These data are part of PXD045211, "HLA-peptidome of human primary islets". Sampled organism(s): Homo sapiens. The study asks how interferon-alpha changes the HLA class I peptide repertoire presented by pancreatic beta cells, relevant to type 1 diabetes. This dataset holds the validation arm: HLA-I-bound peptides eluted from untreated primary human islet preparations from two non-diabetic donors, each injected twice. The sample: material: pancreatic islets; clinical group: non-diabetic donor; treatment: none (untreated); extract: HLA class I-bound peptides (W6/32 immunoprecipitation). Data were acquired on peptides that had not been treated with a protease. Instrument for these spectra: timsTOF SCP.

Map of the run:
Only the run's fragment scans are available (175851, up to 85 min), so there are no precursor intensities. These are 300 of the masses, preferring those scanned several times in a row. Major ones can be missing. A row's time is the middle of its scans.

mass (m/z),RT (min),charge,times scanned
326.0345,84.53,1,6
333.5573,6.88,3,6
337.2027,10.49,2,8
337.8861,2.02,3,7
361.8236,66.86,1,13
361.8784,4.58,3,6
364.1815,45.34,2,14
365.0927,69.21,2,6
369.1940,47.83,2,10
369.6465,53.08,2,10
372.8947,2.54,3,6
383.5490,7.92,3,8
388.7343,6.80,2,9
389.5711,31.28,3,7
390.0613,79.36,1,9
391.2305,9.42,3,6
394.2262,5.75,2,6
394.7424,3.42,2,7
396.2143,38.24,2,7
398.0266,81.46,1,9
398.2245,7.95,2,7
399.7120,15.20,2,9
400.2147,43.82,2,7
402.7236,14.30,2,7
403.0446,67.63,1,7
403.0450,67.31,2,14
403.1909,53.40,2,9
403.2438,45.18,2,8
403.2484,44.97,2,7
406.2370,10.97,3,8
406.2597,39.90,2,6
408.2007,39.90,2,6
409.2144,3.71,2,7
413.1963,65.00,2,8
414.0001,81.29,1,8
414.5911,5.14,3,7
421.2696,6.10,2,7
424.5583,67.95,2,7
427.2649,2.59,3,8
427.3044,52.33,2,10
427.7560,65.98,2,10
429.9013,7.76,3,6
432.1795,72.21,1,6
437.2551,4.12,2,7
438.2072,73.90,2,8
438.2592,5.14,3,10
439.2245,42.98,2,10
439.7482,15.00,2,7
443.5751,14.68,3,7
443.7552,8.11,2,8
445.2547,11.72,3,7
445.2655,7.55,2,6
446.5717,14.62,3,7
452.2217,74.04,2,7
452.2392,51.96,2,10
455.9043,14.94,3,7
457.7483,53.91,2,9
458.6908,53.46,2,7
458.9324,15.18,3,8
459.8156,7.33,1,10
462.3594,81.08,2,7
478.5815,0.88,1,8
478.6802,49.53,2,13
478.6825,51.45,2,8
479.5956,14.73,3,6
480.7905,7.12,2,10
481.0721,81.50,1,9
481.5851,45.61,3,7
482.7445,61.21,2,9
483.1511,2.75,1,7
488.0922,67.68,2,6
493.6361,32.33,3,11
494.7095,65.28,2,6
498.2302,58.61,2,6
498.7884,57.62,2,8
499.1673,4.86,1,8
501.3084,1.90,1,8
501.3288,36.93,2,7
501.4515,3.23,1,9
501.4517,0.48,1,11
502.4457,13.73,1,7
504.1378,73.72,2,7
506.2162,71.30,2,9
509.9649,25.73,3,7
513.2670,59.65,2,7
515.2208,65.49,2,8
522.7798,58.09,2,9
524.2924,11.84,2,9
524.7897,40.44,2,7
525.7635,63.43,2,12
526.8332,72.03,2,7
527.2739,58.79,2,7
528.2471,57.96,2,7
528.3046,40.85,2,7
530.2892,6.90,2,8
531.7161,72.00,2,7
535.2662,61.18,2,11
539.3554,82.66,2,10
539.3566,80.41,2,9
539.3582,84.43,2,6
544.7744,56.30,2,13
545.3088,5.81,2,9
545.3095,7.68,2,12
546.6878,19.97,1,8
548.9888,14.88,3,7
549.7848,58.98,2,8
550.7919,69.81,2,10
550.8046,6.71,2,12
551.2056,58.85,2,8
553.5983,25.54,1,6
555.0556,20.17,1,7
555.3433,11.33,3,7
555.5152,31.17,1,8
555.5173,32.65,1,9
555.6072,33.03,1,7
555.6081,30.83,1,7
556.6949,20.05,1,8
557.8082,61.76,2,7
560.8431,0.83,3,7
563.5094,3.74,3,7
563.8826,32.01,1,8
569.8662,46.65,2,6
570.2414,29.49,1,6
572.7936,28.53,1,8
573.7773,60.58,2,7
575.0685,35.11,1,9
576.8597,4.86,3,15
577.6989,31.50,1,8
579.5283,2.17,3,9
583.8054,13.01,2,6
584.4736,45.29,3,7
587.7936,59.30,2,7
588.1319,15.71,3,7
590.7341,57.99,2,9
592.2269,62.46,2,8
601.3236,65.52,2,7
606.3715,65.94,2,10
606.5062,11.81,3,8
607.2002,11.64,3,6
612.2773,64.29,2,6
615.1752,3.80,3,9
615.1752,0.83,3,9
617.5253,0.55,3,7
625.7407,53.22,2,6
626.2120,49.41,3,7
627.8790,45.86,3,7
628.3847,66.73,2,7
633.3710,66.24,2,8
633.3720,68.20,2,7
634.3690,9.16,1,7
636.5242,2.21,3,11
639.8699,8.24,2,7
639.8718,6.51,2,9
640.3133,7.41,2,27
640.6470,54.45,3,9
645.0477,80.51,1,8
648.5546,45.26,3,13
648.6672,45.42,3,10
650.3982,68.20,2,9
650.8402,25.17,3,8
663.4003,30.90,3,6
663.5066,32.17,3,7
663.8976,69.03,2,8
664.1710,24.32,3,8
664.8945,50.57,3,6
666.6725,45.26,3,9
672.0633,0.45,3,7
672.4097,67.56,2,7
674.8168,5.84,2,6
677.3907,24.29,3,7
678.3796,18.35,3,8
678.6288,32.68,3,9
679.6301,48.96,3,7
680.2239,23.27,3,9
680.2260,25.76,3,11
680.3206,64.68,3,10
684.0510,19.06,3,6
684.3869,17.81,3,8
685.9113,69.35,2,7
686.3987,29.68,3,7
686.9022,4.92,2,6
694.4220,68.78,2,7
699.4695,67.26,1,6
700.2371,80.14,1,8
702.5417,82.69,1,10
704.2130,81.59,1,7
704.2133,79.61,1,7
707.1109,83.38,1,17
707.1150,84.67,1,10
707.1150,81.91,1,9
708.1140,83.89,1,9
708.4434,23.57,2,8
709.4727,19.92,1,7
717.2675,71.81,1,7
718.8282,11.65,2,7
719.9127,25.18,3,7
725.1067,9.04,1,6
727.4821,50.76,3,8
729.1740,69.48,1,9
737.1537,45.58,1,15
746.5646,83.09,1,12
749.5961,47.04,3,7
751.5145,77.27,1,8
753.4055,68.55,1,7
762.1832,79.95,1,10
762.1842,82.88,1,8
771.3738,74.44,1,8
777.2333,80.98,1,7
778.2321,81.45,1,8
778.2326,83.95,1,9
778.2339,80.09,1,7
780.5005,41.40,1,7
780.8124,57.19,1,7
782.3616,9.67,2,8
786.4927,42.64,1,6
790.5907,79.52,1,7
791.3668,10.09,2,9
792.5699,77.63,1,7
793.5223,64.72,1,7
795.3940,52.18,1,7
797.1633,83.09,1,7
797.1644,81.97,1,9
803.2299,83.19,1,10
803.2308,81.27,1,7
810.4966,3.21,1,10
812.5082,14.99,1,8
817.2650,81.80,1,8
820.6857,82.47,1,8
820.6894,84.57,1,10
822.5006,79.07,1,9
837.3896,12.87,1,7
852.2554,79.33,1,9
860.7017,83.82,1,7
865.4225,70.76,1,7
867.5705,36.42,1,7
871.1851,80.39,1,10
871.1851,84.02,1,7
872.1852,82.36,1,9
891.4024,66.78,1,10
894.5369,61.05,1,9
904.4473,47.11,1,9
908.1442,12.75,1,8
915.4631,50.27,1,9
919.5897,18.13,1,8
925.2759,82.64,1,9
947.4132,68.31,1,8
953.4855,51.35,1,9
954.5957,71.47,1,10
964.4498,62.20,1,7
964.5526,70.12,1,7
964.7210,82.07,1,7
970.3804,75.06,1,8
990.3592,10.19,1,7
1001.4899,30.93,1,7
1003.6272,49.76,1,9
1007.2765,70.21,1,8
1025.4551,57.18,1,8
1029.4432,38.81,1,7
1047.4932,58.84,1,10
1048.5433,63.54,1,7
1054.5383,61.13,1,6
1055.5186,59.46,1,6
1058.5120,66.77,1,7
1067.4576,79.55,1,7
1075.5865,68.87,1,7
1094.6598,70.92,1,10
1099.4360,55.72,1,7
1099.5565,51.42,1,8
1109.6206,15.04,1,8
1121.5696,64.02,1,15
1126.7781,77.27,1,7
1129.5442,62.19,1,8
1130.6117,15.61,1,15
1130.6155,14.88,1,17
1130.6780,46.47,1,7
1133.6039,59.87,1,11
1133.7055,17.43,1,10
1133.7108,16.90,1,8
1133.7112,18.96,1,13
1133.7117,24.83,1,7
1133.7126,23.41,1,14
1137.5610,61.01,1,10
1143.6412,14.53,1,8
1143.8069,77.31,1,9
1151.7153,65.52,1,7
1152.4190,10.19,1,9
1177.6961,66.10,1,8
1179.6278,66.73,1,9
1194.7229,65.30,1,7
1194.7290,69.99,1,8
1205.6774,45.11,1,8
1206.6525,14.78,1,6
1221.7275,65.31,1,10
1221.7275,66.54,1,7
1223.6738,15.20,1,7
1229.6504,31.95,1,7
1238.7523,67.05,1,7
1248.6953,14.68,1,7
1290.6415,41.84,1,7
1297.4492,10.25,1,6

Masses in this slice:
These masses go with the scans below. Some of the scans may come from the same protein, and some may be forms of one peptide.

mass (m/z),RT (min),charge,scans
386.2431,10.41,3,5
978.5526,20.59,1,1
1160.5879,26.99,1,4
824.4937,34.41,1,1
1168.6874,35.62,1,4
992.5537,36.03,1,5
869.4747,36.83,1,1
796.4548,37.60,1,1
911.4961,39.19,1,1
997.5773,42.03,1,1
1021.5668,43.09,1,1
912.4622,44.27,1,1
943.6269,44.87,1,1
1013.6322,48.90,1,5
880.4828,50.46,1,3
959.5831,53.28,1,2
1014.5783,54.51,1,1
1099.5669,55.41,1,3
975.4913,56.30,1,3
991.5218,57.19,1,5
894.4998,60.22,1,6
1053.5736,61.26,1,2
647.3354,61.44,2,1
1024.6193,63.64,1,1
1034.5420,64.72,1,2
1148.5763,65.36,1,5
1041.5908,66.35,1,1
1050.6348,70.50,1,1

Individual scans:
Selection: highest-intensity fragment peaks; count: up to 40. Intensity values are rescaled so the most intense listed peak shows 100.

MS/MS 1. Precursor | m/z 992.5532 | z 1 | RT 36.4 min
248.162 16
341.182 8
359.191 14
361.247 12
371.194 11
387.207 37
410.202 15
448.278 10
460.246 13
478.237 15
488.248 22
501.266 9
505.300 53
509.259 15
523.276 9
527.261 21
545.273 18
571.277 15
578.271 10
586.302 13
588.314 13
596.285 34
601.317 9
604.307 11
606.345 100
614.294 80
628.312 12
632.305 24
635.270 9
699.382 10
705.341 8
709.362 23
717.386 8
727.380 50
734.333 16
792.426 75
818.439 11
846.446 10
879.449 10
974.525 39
Likeliest peptide: SLWTGSITK, probability 99%
Matched peaks: y2 +TK at 248.162, y3 +I at 361.247, y4 +S at 448.278, y5 +G at 505.300, y6 +T at 606.345, y7 +W at 792.426, b3 +SLW at 387.207, b4 +T at 488.248, b5 +G at 545.273, b6 +S at 632.305, b8 +IT at 846.446, b5-18 at 527.261, b6-18 at 614.294, b7-18 at 727.380, a6 at 604.307, a8 at 818.439, parent-18 at 974.525, internal TGSI at 359.191

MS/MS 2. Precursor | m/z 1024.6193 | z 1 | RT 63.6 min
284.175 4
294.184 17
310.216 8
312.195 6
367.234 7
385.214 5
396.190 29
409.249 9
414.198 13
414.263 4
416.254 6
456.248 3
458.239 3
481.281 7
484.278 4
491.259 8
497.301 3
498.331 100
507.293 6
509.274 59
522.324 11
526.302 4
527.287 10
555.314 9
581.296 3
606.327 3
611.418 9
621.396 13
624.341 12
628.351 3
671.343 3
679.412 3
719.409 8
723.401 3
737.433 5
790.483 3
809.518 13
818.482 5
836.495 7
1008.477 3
Likeliest peptide: SQPTIPIVGI, probability 99%
Matched peaks: y5 at 498.331, y6 +I at 611.418, y8 +PT at 809.518, b4 at 414.198, b5 +I at 527.287, b6 +P at 624.341, b7 +I at 737.433, b8 +V at 836.495, b5-18 at 509.274, b6-18 at 606.327, b7-18 at 719.409, b8-18 at 818.482, internal PTI-18 at 294.184, internal PIV at 310.216, internal PTI at 312.195, internal PIVG at 367.234, internal PTIP at 409.249, internal PTIPIV at 621.396

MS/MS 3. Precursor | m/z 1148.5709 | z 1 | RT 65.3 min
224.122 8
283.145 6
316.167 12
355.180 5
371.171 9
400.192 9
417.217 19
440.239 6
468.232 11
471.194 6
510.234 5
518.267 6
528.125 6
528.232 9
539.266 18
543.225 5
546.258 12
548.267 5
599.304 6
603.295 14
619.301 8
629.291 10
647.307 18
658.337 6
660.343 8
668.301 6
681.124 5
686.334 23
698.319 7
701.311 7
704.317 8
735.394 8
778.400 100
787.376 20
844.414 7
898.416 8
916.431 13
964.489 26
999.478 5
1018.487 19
Likeliest peptide: SPWPAFTETI, probability 99%
Matched peaks: y7 at 778.400, y8 +W at 964.489, b3 +SPW at 371.171, b4 +P at 468.232, b5 +A at 539.266, b6 +F at 686.334, b7 +T at 787.376, b8 +E at 916.431, b8-18 at 898.416, b9-18 at 999.478, a4 at 440.239, a6 at 658.337, internal PAF at 316.167, internal WPA at 355.180, internal PAFT at 417.217, internal PAFTE at 546.258, internal PWPAF at 599.304, internal PAFTET at 647.307

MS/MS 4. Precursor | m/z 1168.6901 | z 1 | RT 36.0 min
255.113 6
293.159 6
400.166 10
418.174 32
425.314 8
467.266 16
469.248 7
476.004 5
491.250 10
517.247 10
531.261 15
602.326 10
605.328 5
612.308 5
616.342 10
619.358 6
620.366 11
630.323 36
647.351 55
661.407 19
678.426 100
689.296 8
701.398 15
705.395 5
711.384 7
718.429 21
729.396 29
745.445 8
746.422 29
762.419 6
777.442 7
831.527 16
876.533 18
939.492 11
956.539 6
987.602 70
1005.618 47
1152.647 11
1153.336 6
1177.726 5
Likeliest peptide: VLYDRVLKY, probability 99%
Matched peaks: y5 at 678.426, b4 at 491.250, b5 +R at 647.351, b6 +V at 746.422, b8 +LK at 987.602, y5-17 at 661.407, y7-17 at 939.492, b5-17 at 630.323, b6-17 at 729.396, a5 at 619.358, a6 at 718.429

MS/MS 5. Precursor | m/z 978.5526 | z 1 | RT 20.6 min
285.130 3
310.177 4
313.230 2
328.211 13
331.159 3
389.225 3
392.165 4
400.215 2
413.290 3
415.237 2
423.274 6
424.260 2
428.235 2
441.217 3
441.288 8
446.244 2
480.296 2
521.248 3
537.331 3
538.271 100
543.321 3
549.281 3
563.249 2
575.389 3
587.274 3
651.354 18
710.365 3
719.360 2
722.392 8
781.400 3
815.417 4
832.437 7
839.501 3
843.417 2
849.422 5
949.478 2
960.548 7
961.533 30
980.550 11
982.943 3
Likeliest peptide: QKAIPMYK, probability 99%
Matched peaks: y2 +YK at 310.177, y3 +M at 441.217, y4 +P at 538.271, y5 +I at 651.354, y6 +A at 722.392, b4 at 441.288, b7 +PMY at 832.437, y4-17 at 521.248, b4-18 at 423.274, b4-17 at 424.260, b7-17 at 815.417, a4 at 413.290, internal PMY at 392.165

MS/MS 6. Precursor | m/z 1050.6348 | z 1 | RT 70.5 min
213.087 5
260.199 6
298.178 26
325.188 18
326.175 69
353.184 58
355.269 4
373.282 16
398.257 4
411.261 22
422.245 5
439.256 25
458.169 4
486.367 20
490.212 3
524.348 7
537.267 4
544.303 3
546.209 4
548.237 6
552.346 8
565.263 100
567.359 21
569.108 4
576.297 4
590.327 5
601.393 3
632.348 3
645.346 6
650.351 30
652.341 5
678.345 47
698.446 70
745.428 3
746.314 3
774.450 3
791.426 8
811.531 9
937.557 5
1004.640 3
Likeliest peptide: [Gln->pyro-Glu]-QQLPDILKI, probability 99%
Matched peaks: y2 +KI at 260.199, y3 +L at 373.282, y4 +I at 486.367, y5 +D at 601.393, y6 +P at 698.446, y7 +L at 811.531, b3 +[Gln->pyro-Glu]-QQL at 353.184, b5 +PD at 565.263, b6 +I at 678.345, b7 +L at 791.426, y3-18 at 355.269, b5-17 at 548.237, a3 at 325.188, a5 at 537.267, a6 at 650.351, internal PD at 213.087, internal LPD at 326.175, internal LPDI at 439.256, internal PDILK at 567.359

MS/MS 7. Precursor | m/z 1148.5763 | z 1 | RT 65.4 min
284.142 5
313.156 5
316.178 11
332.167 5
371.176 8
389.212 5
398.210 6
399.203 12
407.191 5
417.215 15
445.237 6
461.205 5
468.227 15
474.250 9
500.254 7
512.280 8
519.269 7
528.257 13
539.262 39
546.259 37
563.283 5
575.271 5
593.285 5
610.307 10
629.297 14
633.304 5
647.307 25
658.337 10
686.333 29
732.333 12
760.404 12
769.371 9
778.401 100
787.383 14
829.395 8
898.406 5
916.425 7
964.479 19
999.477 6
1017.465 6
Same precursor as scan 3 and at about the same time. Recurring here: that scan's b3, b4, b5, b6, b7, b8, y7 and y8.
Likeliest peptide: SPWPAFTETI, probability 99%
Matched peaks: y5 at 610.307, y7 +PA at 778.401, y8 +W at 964.479, b3 +SPW at 371.176, b4 +P at 468.227, b5 +A at 539.262, b6 +F at 686.333, b7 +T at 787.383, b8 +E at 916.425, b9 +T at 1017.465, y4-18 at 445.237, y7-18 at 760.404, b7-18 at 769.371, b8-18 at 898.406, b9-18 at 999.477, a6 at 658.337, internal PW at 284.142, internal PAFT at 417.215, internal PAFTE at 546.259, internal PAFTET at 647.307

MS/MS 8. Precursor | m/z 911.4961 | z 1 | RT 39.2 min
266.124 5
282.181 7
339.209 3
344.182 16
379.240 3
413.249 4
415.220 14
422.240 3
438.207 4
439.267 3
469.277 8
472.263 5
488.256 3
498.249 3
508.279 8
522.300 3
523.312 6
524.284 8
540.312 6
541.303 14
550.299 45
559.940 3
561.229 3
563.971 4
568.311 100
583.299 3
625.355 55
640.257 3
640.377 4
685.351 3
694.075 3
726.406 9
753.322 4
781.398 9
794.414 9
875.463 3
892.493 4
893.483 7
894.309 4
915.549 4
Likeliest peptide: GQTPLAPEV, probability 98%
Matched peaks: y3 +PEV at 344.182, y4 +A at 415.220, y6 +PL at 625.355, y7 +T at 726.406, b6 at 568.311, b8 +PE at 794.414, b6-18 at 550.299, a6 at 540.312, parent-18 at 893.483, internal PLA at 282.181, internal PLAP at 379.240, internal PLAPE at 508.279

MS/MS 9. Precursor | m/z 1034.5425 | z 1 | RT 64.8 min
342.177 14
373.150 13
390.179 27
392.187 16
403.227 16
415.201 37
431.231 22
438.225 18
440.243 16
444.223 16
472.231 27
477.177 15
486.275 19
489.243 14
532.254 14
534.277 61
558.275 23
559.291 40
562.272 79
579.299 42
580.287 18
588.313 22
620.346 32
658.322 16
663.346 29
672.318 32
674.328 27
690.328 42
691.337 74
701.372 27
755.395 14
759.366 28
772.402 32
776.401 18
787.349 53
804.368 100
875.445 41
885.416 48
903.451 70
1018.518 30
Likeliest peptide: MPSVFQNVL, probability 99%
Matched peaks: y5 at 620.346, b4 at 415.201, b5 +F at 562.272, b6 +Q at 690.328, b7 +N at 804.368, b8 +V at 903.451, b6-18 at 672.318, b7-17 at 787.349, b8-18 at 885.416, a5 at 534.277, a8 at 875.445, internal QNV at 342.177, internal FQN at 390.179, internal PSVF at 431.231, internal VFQN at 489.243, internal PSVFQ at 559.291

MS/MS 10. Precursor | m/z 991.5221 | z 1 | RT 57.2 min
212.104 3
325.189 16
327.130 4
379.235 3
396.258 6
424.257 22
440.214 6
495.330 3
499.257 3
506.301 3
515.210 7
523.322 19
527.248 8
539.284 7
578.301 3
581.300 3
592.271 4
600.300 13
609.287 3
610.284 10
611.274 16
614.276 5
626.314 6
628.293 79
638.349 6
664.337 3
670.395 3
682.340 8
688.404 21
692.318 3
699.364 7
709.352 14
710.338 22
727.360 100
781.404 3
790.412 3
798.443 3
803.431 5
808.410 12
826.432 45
Likeliest peptide: TSDPNLVVF, probability 99%
Matched peaks: y6 at 688.404, y7 +D at 803.431, b5 at 515.210, b6 +L at 628.293, b7 +V at 727.360, b8 +V at 826.432, b6-18 at 610.284, b6-17 at 611.274, b7-18 at 709.352, b7-17 at 710.338, a6 at 600.300, a7 at 699.364, a8 at 798.443, internal PN at 212.104, internal PNL at 325.189, internal DPN at 327.130, internal PNLV at 424.257, internal DPNL at 440.214, internal PNLVV at 523.322

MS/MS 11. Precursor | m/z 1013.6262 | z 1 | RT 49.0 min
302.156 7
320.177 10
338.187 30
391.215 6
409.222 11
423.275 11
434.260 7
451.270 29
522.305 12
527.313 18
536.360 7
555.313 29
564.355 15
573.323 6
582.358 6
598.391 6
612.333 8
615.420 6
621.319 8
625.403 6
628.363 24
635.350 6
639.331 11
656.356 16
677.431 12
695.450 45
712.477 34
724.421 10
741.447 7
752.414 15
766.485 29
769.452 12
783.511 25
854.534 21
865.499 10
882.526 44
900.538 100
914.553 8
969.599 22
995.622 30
Likeliest peptide: VMAPRTLLL, probability 99%
Matched peaks: y5 at 615.420, y6 +P at 712.477, y7 +A at 783.511, y8 +M at 914.553, b3 +VMA at 302.156, b5 +PR at 555.313, b6 +T at 656.356, b7 +L at 769.452, b8 +L at 882.526, y5-17 at 598.391, y6-17 at 695.450, y7-17 at 766.485, b6-17 at 639.331, b7-17 at 752.414, b8-17 at 865.499, a5 at 527.313, a6 at 628.363, a7 at 741.447, a8 at 854.534, parent-18 at 995.622

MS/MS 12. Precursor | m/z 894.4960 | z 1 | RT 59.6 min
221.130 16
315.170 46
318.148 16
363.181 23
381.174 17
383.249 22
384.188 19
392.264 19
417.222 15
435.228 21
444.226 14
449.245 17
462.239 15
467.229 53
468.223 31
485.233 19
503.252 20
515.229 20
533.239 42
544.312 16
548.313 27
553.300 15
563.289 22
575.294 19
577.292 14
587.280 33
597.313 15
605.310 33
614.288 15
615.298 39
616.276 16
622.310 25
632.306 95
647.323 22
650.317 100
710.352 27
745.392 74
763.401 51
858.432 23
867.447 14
Likeliest peptide: MWKGFIL, probability 55%; alternatively SQVSTFLI, probability 35%
Another sequence also explains some of the peaks.
Matched peaks under the best match: y3 +FIL at 392.264, b4 at 503.252, b5 +F at 650.317, b6 +I at 763.401, b4-18 at 485.233, b5-18 at 632.306, b6-18 at 745.392, a5 at 622.310

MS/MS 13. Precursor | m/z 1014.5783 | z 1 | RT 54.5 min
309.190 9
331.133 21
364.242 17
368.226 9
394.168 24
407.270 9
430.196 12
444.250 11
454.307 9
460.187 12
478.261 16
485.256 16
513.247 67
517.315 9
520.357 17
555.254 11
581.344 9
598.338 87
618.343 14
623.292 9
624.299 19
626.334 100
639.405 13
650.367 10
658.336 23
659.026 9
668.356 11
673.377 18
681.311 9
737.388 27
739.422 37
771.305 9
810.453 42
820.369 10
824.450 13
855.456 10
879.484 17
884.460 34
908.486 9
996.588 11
Likeliest peptide: FLDHIIASV, probability 98%
Matched peaks: b4 at 513.247, b5 +I at 626.334, b6 +I at 739.422, b7 +A at 810.453, b8-18 at 879.484, a4 at 485.256, a5 at 598.338, internal HII at 364.242

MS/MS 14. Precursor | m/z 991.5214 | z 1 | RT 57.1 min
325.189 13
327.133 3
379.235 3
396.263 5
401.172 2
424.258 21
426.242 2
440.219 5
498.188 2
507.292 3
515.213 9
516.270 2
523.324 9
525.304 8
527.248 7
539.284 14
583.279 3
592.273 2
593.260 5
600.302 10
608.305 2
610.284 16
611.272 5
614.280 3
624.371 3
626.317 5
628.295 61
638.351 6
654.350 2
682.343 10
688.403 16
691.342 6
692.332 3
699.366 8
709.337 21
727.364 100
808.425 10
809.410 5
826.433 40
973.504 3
Same precursor as scan 10 and at about the same time. Shared peaks include that scan's b5, b6, b7, b8 and y6.
Likeliest peptide: TSDPNLVVF, probability 99%
Matched peaks: y6 at 688.403, b4 at 401.172, b5 +N at 515.213, b6 +L at 628.295, b7 +V at 727.364, b8 +V at 826.433, b5-17 at 498.188, b6-18 at 610.284, b6-17 at 611.272, b8-18 at 808.425, b8-17 at 809.410, a6 at 600.302, a7 at 699.366, parent-18 at 973.504, internal PNL at 325.189, internal DPN at 327.133, internal PNLV at 424.258, internal DPNL at 440.219, internal PNLVV at 523.324

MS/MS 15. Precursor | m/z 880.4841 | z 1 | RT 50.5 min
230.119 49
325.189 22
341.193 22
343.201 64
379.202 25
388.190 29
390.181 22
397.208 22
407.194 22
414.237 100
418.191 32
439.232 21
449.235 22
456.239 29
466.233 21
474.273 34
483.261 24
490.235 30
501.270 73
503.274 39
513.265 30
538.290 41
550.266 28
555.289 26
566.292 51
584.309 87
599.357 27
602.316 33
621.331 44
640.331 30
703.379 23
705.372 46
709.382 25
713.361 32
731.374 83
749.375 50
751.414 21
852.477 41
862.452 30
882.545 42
Likeliest peptide: TQIASTFI, probability 99%
Matched peaks: y5 at 538.290, b2 +TQ at 230.119, b3 +I at 343.201, b4 +A at 414.237, b5 +S at 501.270, b6 +T at 602.316, b7 +F at 749.375, y4-18 at 449.235, b4-17 at 397.208, b5-18 at 483.261, b6-18 at 584.309, b7-18 at 731.374, internal ASTF at 407.194

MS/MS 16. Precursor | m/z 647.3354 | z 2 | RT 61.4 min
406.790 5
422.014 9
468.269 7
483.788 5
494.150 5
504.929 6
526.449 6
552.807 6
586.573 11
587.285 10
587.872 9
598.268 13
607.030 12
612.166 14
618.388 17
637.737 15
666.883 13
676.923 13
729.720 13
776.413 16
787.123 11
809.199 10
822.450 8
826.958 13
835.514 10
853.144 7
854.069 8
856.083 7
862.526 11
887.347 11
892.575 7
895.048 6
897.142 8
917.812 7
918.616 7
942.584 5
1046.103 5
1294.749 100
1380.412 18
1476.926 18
Likeliest peptide: unidentified

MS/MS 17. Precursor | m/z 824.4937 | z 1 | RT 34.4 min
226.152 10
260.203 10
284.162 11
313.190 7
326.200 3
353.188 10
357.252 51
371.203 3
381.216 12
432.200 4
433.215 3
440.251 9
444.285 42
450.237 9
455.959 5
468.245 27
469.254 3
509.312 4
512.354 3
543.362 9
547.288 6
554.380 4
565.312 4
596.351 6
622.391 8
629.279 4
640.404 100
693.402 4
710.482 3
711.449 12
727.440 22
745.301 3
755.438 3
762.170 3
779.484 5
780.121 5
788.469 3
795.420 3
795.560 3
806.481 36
Likeliest peptide: PSPVSPKL, probability 99%
Matched peaks: y2 +KL at 260.203, y3 +P at 357.252, y4 +S at 444.285, y5 +V at 543.362, y6 +P at 640.404, y7 +S at 727.440, b4 at 381.216, b5 +S at 468.245, b6 +P at 565.312, b7 +K at 693.402, y6-18 at 622.391, b5-18 at 450.237, b6-18 at 547.288, a5 at 440.251, parent-18 at 806.481, internal PK at 226.152, internal SPV at 284.162, internal SPK at 313.190, internal PVSPK at 509.312, b5 13C at 469.254

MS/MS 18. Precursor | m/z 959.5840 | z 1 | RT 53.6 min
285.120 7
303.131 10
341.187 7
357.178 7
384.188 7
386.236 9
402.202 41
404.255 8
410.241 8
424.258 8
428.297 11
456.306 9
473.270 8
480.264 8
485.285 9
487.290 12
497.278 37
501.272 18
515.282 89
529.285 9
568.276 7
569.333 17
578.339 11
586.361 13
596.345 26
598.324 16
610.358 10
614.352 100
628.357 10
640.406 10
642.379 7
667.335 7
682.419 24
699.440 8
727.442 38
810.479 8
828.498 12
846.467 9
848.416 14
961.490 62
Likeliest peptide: IVSSQVLTL, probability 99%
Matched peaks: y8 at 846.467, b5 at 515.282, b6 +V at 614.352, b7 +L at 727.442, b8 +T at 828.498, y6-18 at 642.379, b5-18 at 497.278, b6-18 at 596.345, b8-18 at 810.479, a5 at 487.290, a6 at 586.361, a7 at 699.440, internal SSQ-18 at 285.120, internal SSQ at 303.131, internal VSSQ at 402.202

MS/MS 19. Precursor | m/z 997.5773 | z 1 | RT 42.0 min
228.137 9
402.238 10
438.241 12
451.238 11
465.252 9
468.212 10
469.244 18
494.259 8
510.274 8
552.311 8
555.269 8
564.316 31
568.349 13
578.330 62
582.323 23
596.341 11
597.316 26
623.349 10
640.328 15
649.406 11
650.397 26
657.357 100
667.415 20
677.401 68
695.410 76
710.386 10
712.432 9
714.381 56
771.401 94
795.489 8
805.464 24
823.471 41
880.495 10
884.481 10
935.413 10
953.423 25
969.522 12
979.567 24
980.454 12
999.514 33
Likeliest peptide: ILGGPGTVQGV, probability 99%
Matched peaks: y4 at 402.238, y7 +PGT at 657.357, y8 +G at 714.381, y9 +G at 771.401, y10 +L at 884.481, b7 at 596.341, b8 +V at 695.410, b9 +Q at 823.471, b10 +G at 880.495, y7-17 at 640.328, b7-18 at 578.330, b8-18 at 677.401, b9-18 at 805.464, a7 at 568.349, a8 at 667.415, parent-18 at 979.567, internal VQ at 228.137

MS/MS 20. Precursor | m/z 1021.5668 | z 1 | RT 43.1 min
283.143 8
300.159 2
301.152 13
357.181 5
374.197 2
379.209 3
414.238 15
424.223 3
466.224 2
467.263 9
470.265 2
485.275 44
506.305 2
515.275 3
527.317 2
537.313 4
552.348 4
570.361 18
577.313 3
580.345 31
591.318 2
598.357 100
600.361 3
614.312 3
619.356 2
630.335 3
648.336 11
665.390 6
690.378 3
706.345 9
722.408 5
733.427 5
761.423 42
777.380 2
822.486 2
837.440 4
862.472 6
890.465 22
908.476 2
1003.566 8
Likeliest peptide: ALDGKIYEL, probability 99%
Matched peaks: y5 at 665.390, y6 +G at 722.408, y7 +D at 837.440, b3 +ALD at 300.159, b4 +G at 357.181, b5 +K at 485.275, b6 +I at 598.357, b7 +Y at 761.423, b8 +E at 890.465, b5-18 at 467.263, b6-18 at 580.345, a6 at 570.361, a7 at 733.427, a8 at 862.472, parent-18 at 1003.566, internal DGK at 301.152, internal LDGK at 414.238

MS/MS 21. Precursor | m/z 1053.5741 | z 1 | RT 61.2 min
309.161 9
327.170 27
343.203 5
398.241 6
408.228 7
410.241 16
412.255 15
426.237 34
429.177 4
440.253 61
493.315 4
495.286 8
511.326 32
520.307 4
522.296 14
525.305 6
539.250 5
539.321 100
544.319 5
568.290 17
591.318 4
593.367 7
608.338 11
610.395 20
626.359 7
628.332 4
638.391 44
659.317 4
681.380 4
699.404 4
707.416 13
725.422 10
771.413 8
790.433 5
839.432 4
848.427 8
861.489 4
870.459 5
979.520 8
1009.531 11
Likeliest peptide: VPTQLVSYF, probability 99%
Matched peaks: y5 at 628.332, b4 at 426.237, b5 +L at 539.321, b6 +V at 638.391, b7 +S at 725.422, y7-18 at 839.432, b4-18 at 408.228, b5-17 at 522.296, b7-18 at 707.416, a4 at 398.241, a5 at 511.326, a6 at 610.395, internal PTQ-18 at 309.161, internal PTQ at 327.170, internal TQL at 343.203, internal PTQL at 440.253, internal PTQLVS at 626.359

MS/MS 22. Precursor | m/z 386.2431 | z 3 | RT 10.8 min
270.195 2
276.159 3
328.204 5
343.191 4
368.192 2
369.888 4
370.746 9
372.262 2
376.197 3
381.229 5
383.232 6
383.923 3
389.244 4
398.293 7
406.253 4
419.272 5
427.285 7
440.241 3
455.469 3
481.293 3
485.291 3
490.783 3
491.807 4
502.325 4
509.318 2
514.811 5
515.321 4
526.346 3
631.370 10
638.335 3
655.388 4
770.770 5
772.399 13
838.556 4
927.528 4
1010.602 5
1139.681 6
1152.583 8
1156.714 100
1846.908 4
Likeliest peptide: RLKQEILEK, probability 85%; alternatively RLQKELLEK, probability 5%
Another sequence also explains some of the peaks.
Matched peaks under the best match: y2 +EK at 276.159, y3 +L at 389.244, y4 +I at 502.325, y5 +E at 631.370, b2 +RL at 270.195, b3 +K at 398.293, b4 +Q at 526.346, b5 +E at 655.388, b5^2 at 328.204, b8 +ILE at 1010.602, y4-17 at 485.291, y8-18^2 at 491.807, b4-17 at 509.318, parent at 1156.714

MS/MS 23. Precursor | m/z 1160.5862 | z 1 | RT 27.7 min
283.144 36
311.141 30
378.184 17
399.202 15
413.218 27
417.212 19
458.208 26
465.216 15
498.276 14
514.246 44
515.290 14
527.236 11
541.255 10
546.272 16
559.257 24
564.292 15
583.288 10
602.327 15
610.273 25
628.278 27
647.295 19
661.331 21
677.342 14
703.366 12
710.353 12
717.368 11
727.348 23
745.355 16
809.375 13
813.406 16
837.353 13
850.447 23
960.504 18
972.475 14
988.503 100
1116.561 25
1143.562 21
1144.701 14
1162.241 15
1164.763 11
Likeliest peptide: YFFTSVSRPG, probability 99%
Matched peaks: y5 at 515.290, y6 +S at 602.327, y7 +T at 703.366, y8 +F at 850.447, b2 +YF at 311.141, b3 +F at 458.208, b4 +T at 559.257, b6 +SV at 745.355, b8 +SR at 988.503, y5-17 at 498.276, b5-18 at 628.278, b6-18 at 727.348, a2 at 283.144, a6 at 717.368, a8 at 960.504, parent-17 at 1143.562

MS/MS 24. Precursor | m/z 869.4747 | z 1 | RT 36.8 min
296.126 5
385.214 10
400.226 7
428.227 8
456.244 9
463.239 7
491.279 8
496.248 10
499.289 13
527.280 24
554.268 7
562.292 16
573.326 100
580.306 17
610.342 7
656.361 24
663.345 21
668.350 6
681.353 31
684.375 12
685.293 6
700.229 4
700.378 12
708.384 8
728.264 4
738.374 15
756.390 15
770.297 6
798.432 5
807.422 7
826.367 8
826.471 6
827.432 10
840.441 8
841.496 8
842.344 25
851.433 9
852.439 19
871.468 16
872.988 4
Likeliest peptide: APQPSVTGL, probability 99%
Matched peaks: y6 at 573.326, y8 +PQ at 798.432, b6 at 580.306, b7 +T at 681.353, b8 +G at 738.374, b6-18 at 562.292, b7-18 at 663.345, parent-17 at 852.439

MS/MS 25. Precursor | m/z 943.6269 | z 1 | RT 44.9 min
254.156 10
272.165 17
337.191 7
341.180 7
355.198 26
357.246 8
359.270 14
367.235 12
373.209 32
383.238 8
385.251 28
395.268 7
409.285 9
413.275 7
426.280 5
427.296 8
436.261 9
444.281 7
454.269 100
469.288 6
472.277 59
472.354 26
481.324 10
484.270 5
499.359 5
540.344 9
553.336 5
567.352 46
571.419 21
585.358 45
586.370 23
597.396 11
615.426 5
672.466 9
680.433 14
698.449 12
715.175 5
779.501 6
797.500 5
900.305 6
Likeliest peptide: SLATVILVK, probability 99%
Matched peaks: y3 +LVK at 359.270, y4 +I at 472.354, y5 +V at 571.419, y6 +T at 672.466, b3 +SLA at 272.165, b4 +T at 373.209, b5 +V at 472.277, b6 +I at 585.358, b7 +L at 698.449, b8 +V at 797.500, b4-18 at 355.198, b5-18 at 454.269, b6-18 at 567.352, b7-18 at 680.433, b8-18 at 779.501, a5 at 444.281, internal LATV at 385.251, internal TVIL at 427.296, b6 13C at 586.370

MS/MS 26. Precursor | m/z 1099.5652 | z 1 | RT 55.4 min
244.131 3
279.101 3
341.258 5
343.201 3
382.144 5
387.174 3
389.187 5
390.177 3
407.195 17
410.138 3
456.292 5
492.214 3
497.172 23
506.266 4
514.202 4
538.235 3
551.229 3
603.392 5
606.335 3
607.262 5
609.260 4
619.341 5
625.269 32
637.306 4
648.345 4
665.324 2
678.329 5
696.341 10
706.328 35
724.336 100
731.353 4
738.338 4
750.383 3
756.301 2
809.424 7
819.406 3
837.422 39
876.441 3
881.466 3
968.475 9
Likeliest peptide: SMYDKVLML, probability 99%
Matched peaks: y5 at 603.392, b3 +SMY at 382.144, b4 +D at 497.172, b5 +K at 625.269, b6 +V at 724.336, b7 +L at 837.422, b5-18 at 607.262, b6-18 at 706.328, b7-18 at 819.406, a6 at 696.341, a7 at 809.424, internal DK at 244.131, internal YD at 279.101, internal KVL at 341.258, internal DKV at 343.201, internal YDK at 407.195, internal MYD at 410.138, internal YDKV at 506.266, internal MYDK at 538.235

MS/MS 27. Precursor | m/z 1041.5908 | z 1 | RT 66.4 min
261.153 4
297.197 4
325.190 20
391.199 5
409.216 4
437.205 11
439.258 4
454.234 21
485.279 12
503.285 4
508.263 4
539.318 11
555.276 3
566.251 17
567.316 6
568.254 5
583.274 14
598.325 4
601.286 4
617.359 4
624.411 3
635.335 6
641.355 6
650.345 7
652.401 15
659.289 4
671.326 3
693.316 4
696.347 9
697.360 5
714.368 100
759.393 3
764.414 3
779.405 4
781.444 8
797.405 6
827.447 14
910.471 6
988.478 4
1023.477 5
Likeliest peptide: TLLPNLEEI, probability 99%
Matched peaks: y6 at 714.368, y7 +L at 827.447, b5 at 539.318, b6 +L at 652.401, b7 +E at 781.444, b8 +E at 910.471, y6-18 at 696.347, b7-17 at 764.414, a6 at 624.411, internal LPN at 325.190, internal PNLE at 454.234, internal PNLEE at 583.274, y6-18 13C at 697.360

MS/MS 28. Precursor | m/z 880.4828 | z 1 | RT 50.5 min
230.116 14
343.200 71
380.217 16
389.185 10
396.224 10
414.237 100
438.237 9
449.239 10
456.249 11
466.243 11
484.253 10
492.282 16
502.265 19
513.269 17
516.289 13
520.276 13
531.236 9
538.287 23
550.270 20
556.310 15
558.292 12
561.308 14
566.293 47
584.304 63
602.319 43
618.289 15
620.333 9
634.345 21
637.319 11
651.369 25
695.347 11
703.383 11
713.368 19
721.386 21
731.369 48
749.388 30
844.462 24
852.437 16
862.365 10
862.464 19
The same precursor as scan 15 and at about the same time. The peaks in common include that scan's b2, b3, b4, b6, b7 and y5.
Likeliest peptide: TQIASTFI, probability 99%
Matched peaks: y3 +TFI at 380.217, y5 +AS at 538.287, y6 +I at 651.369, b2 +TQ at 230.116, b3 +I at 343.200, b4 +A at 414.237, b6 +ST at 602.319, b7 +F at 749.388, y4-18 at 449.239, y5-18 at 520.276, b4-18 at 396.224, b5-17 at 484.253, b6-18 at 584.304, b7-18 at 731.369, a7 at 721.386, parent-18 at 862.464

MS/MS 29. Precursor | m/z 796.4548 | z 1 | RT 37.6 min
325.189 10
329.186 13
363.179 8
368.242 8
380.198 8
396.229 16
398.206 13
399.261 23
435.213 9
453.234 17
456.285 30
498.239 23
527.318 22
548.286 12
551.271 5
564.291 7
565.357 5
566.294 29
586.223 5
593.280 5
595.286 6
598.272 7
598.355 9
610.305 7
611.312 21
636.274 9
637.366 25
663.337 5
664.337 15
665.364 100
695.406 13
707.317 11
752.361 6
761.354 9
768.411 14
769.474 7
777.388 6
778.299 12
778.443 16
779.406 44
Likeliest peptide: TPAAGPAVL, probability 99%
Matched peaks: y4 at 399.261, y5 +G at 456.285, y6 +A at 527.318, y7 +A at 598.355, y8 +P at 695.406, b5 at 398.206, b7 +PA at 566.294, b8 +V at 665.364, b5-18 at 380.198, b7-18 at 548.286, a8 at 637.366, parent-18 at 778.443, internal GPAV at 325.189

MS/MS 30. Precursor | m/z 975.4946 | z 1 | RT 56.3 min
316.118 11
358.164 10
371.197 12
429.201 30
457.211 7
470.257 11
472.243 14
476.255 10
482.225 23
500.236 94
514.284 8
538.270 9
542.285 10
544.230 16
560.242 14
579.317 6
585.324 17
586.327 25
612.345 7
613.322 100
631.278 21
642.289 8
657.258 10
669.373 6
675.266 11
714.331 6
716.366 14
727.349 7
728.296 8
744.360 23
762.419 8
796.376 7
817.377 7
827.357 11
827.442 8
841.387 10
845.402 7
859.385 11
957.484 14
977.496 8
Likeliest peptide: EGEIAMLGGV, probability 90%
Matched peaks: y5 at 476.255, b3 +EGE at 316.118, b4 +I at 429.201, b5 +A at 500.236, b6 +M at 631.278, b7 +L at 744.360, b5-18 at 482.225, a5 at 472.243, a7 at 716.366, parent-18 at 957.484, internal GEIA at 371.197

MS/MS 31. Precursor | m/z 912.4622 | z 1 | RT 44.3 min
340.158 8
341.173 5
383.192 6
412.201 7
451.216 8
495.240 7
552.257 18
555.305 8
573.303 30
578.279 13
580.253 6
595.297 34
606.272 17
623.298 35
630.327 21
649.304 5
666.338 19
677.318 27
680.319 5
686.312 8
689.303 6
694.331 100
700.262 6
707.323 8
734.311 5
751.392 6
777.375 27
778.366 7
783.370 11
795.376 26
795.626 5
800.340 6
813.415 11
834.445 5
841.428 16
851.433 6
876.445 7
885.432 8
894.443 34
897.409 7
Likeliest peptide: APNGPWATV, probability 99%
Matched peaks: y5 at 573.303, y6 +G at 630.327, y8 +PN at 841.428, b4 at 340.158, b6 +PW at 623.298, b7 +A at 694.331, b8 +T at 795.376, y5-18 at 555.305, b6-17 at 606.272, b7-17 at 677.318, b8-18 at 777.375, b8-17 at 778.366, a6 at 595.297, a7 at 666.338, parent-18 at 894.443, internal GPWA at 412.201, internal PNGPW at 552.257

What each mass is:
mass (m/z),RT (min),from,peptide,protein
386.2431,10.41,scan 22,RLKQEILEK,FKBP15
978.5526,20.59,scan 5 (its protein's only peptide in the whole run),QKAIPMYK,ATP6V1E1 (rests on one peptide)
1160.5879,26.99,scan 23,YFFTSVSRPG,HLA-A
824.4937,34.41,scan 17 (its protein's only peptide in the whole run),PSPVSPKL,AFF4 (rests on one peptide)
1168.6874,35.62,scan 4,VLYDRVLKY,SRP68
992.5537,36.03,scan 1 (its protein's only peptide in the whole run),SLWTGSITK,NWD2 (rests on one peptide)
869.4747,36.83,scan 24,APQPSVTGL,FKBP15
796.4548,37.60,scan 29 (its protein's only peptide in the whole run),TPAAGPAVL,MROH1 (rests on one peptide)
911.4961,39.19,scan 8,GQTPLAPEV,KDM3B
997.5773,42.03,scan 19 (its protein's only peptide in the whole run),ILGGPGTVQGV,CCS (rests on one peptide)
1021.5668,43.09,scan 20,ALDGKIYEL,ARHGAP5
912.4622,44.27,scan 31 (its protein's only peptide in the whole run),APNGPWATV,ACHE (rests on one peptide)
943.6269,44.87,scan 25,SLATVILVK,CAMKK2
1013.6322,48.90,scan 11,VMAPRTLLL,HLA-A
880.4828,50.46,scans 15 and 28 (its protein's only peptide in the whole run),TQIASTFI,GGT1 (or a close relative) (rests on one peptide)
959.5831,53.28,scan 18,IVSSQVLTL,CPNE1
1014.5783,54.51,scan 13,FLDHIIASV,KDM3B
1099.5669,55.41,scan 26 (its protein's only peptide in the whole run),SMYDKVLML,GTF3C5 (rests on one peptide)
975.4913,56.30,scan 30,EGEIAMLGGV,-
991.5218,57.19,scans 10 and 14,TSDPNLVVF,CUZD1
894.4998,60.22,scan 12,MWKGFIL (uncertain),-
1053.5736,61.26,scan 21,VPTQLVSYF,CPNE1
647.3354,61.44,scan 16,unknown,-
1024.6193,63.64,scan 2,SQPTIPIVGI,HLA-A (or a close relative)
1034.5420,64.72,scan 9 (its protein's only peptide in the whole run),MPSVFQNVL,ZNF217 (rests on one peptide)
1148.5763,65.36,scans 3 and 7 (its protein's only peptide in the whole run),SPWPAFTETI,MSRB1 (rests on one peptide)
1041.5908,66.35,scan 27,TLLPNLEEI,ARHGAP5
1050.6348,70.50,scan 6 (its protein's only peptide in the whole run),[Gln->pyro-Glu]-QQLPDILKI,ODF2 (rests on one peptide)

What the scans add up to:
- Scans 2, 11 and 23: 3 peptides of HLA class I histocompatibility antigen, A alpha chain (HLA-A, P04439). These scans cover residues 3-11, 31-40 and 302-311 of its 365 residues. 1 of the peptides could also come from a close relative.
- Scans 8 and 13: 2 peptides of Lysine-specific demethylase 3B (KDM3B, Q7LBC6). These scans cover residues 390-398 and 1335-1343 of its 1761 residues.
- Scans 18 and 21: 2 peptides of Copine-1 (CPNE1, Q99829). These scans cover residues 104-112 and 505-513 of its 537 residues.
- Scans 20 and 27: 2 peptides of Rho GTPase-activating protein 5 (ARHGAP5, Q13017). These scans cover residues 348-356 and 624-632 of its 1502 residues.
- Scans 22 and 24: 2 peptides of FK506-binding protein 15 (FKBP15, Q5T1M5). These scans cover residues 426-434 and 576-584 of its 1219 residues.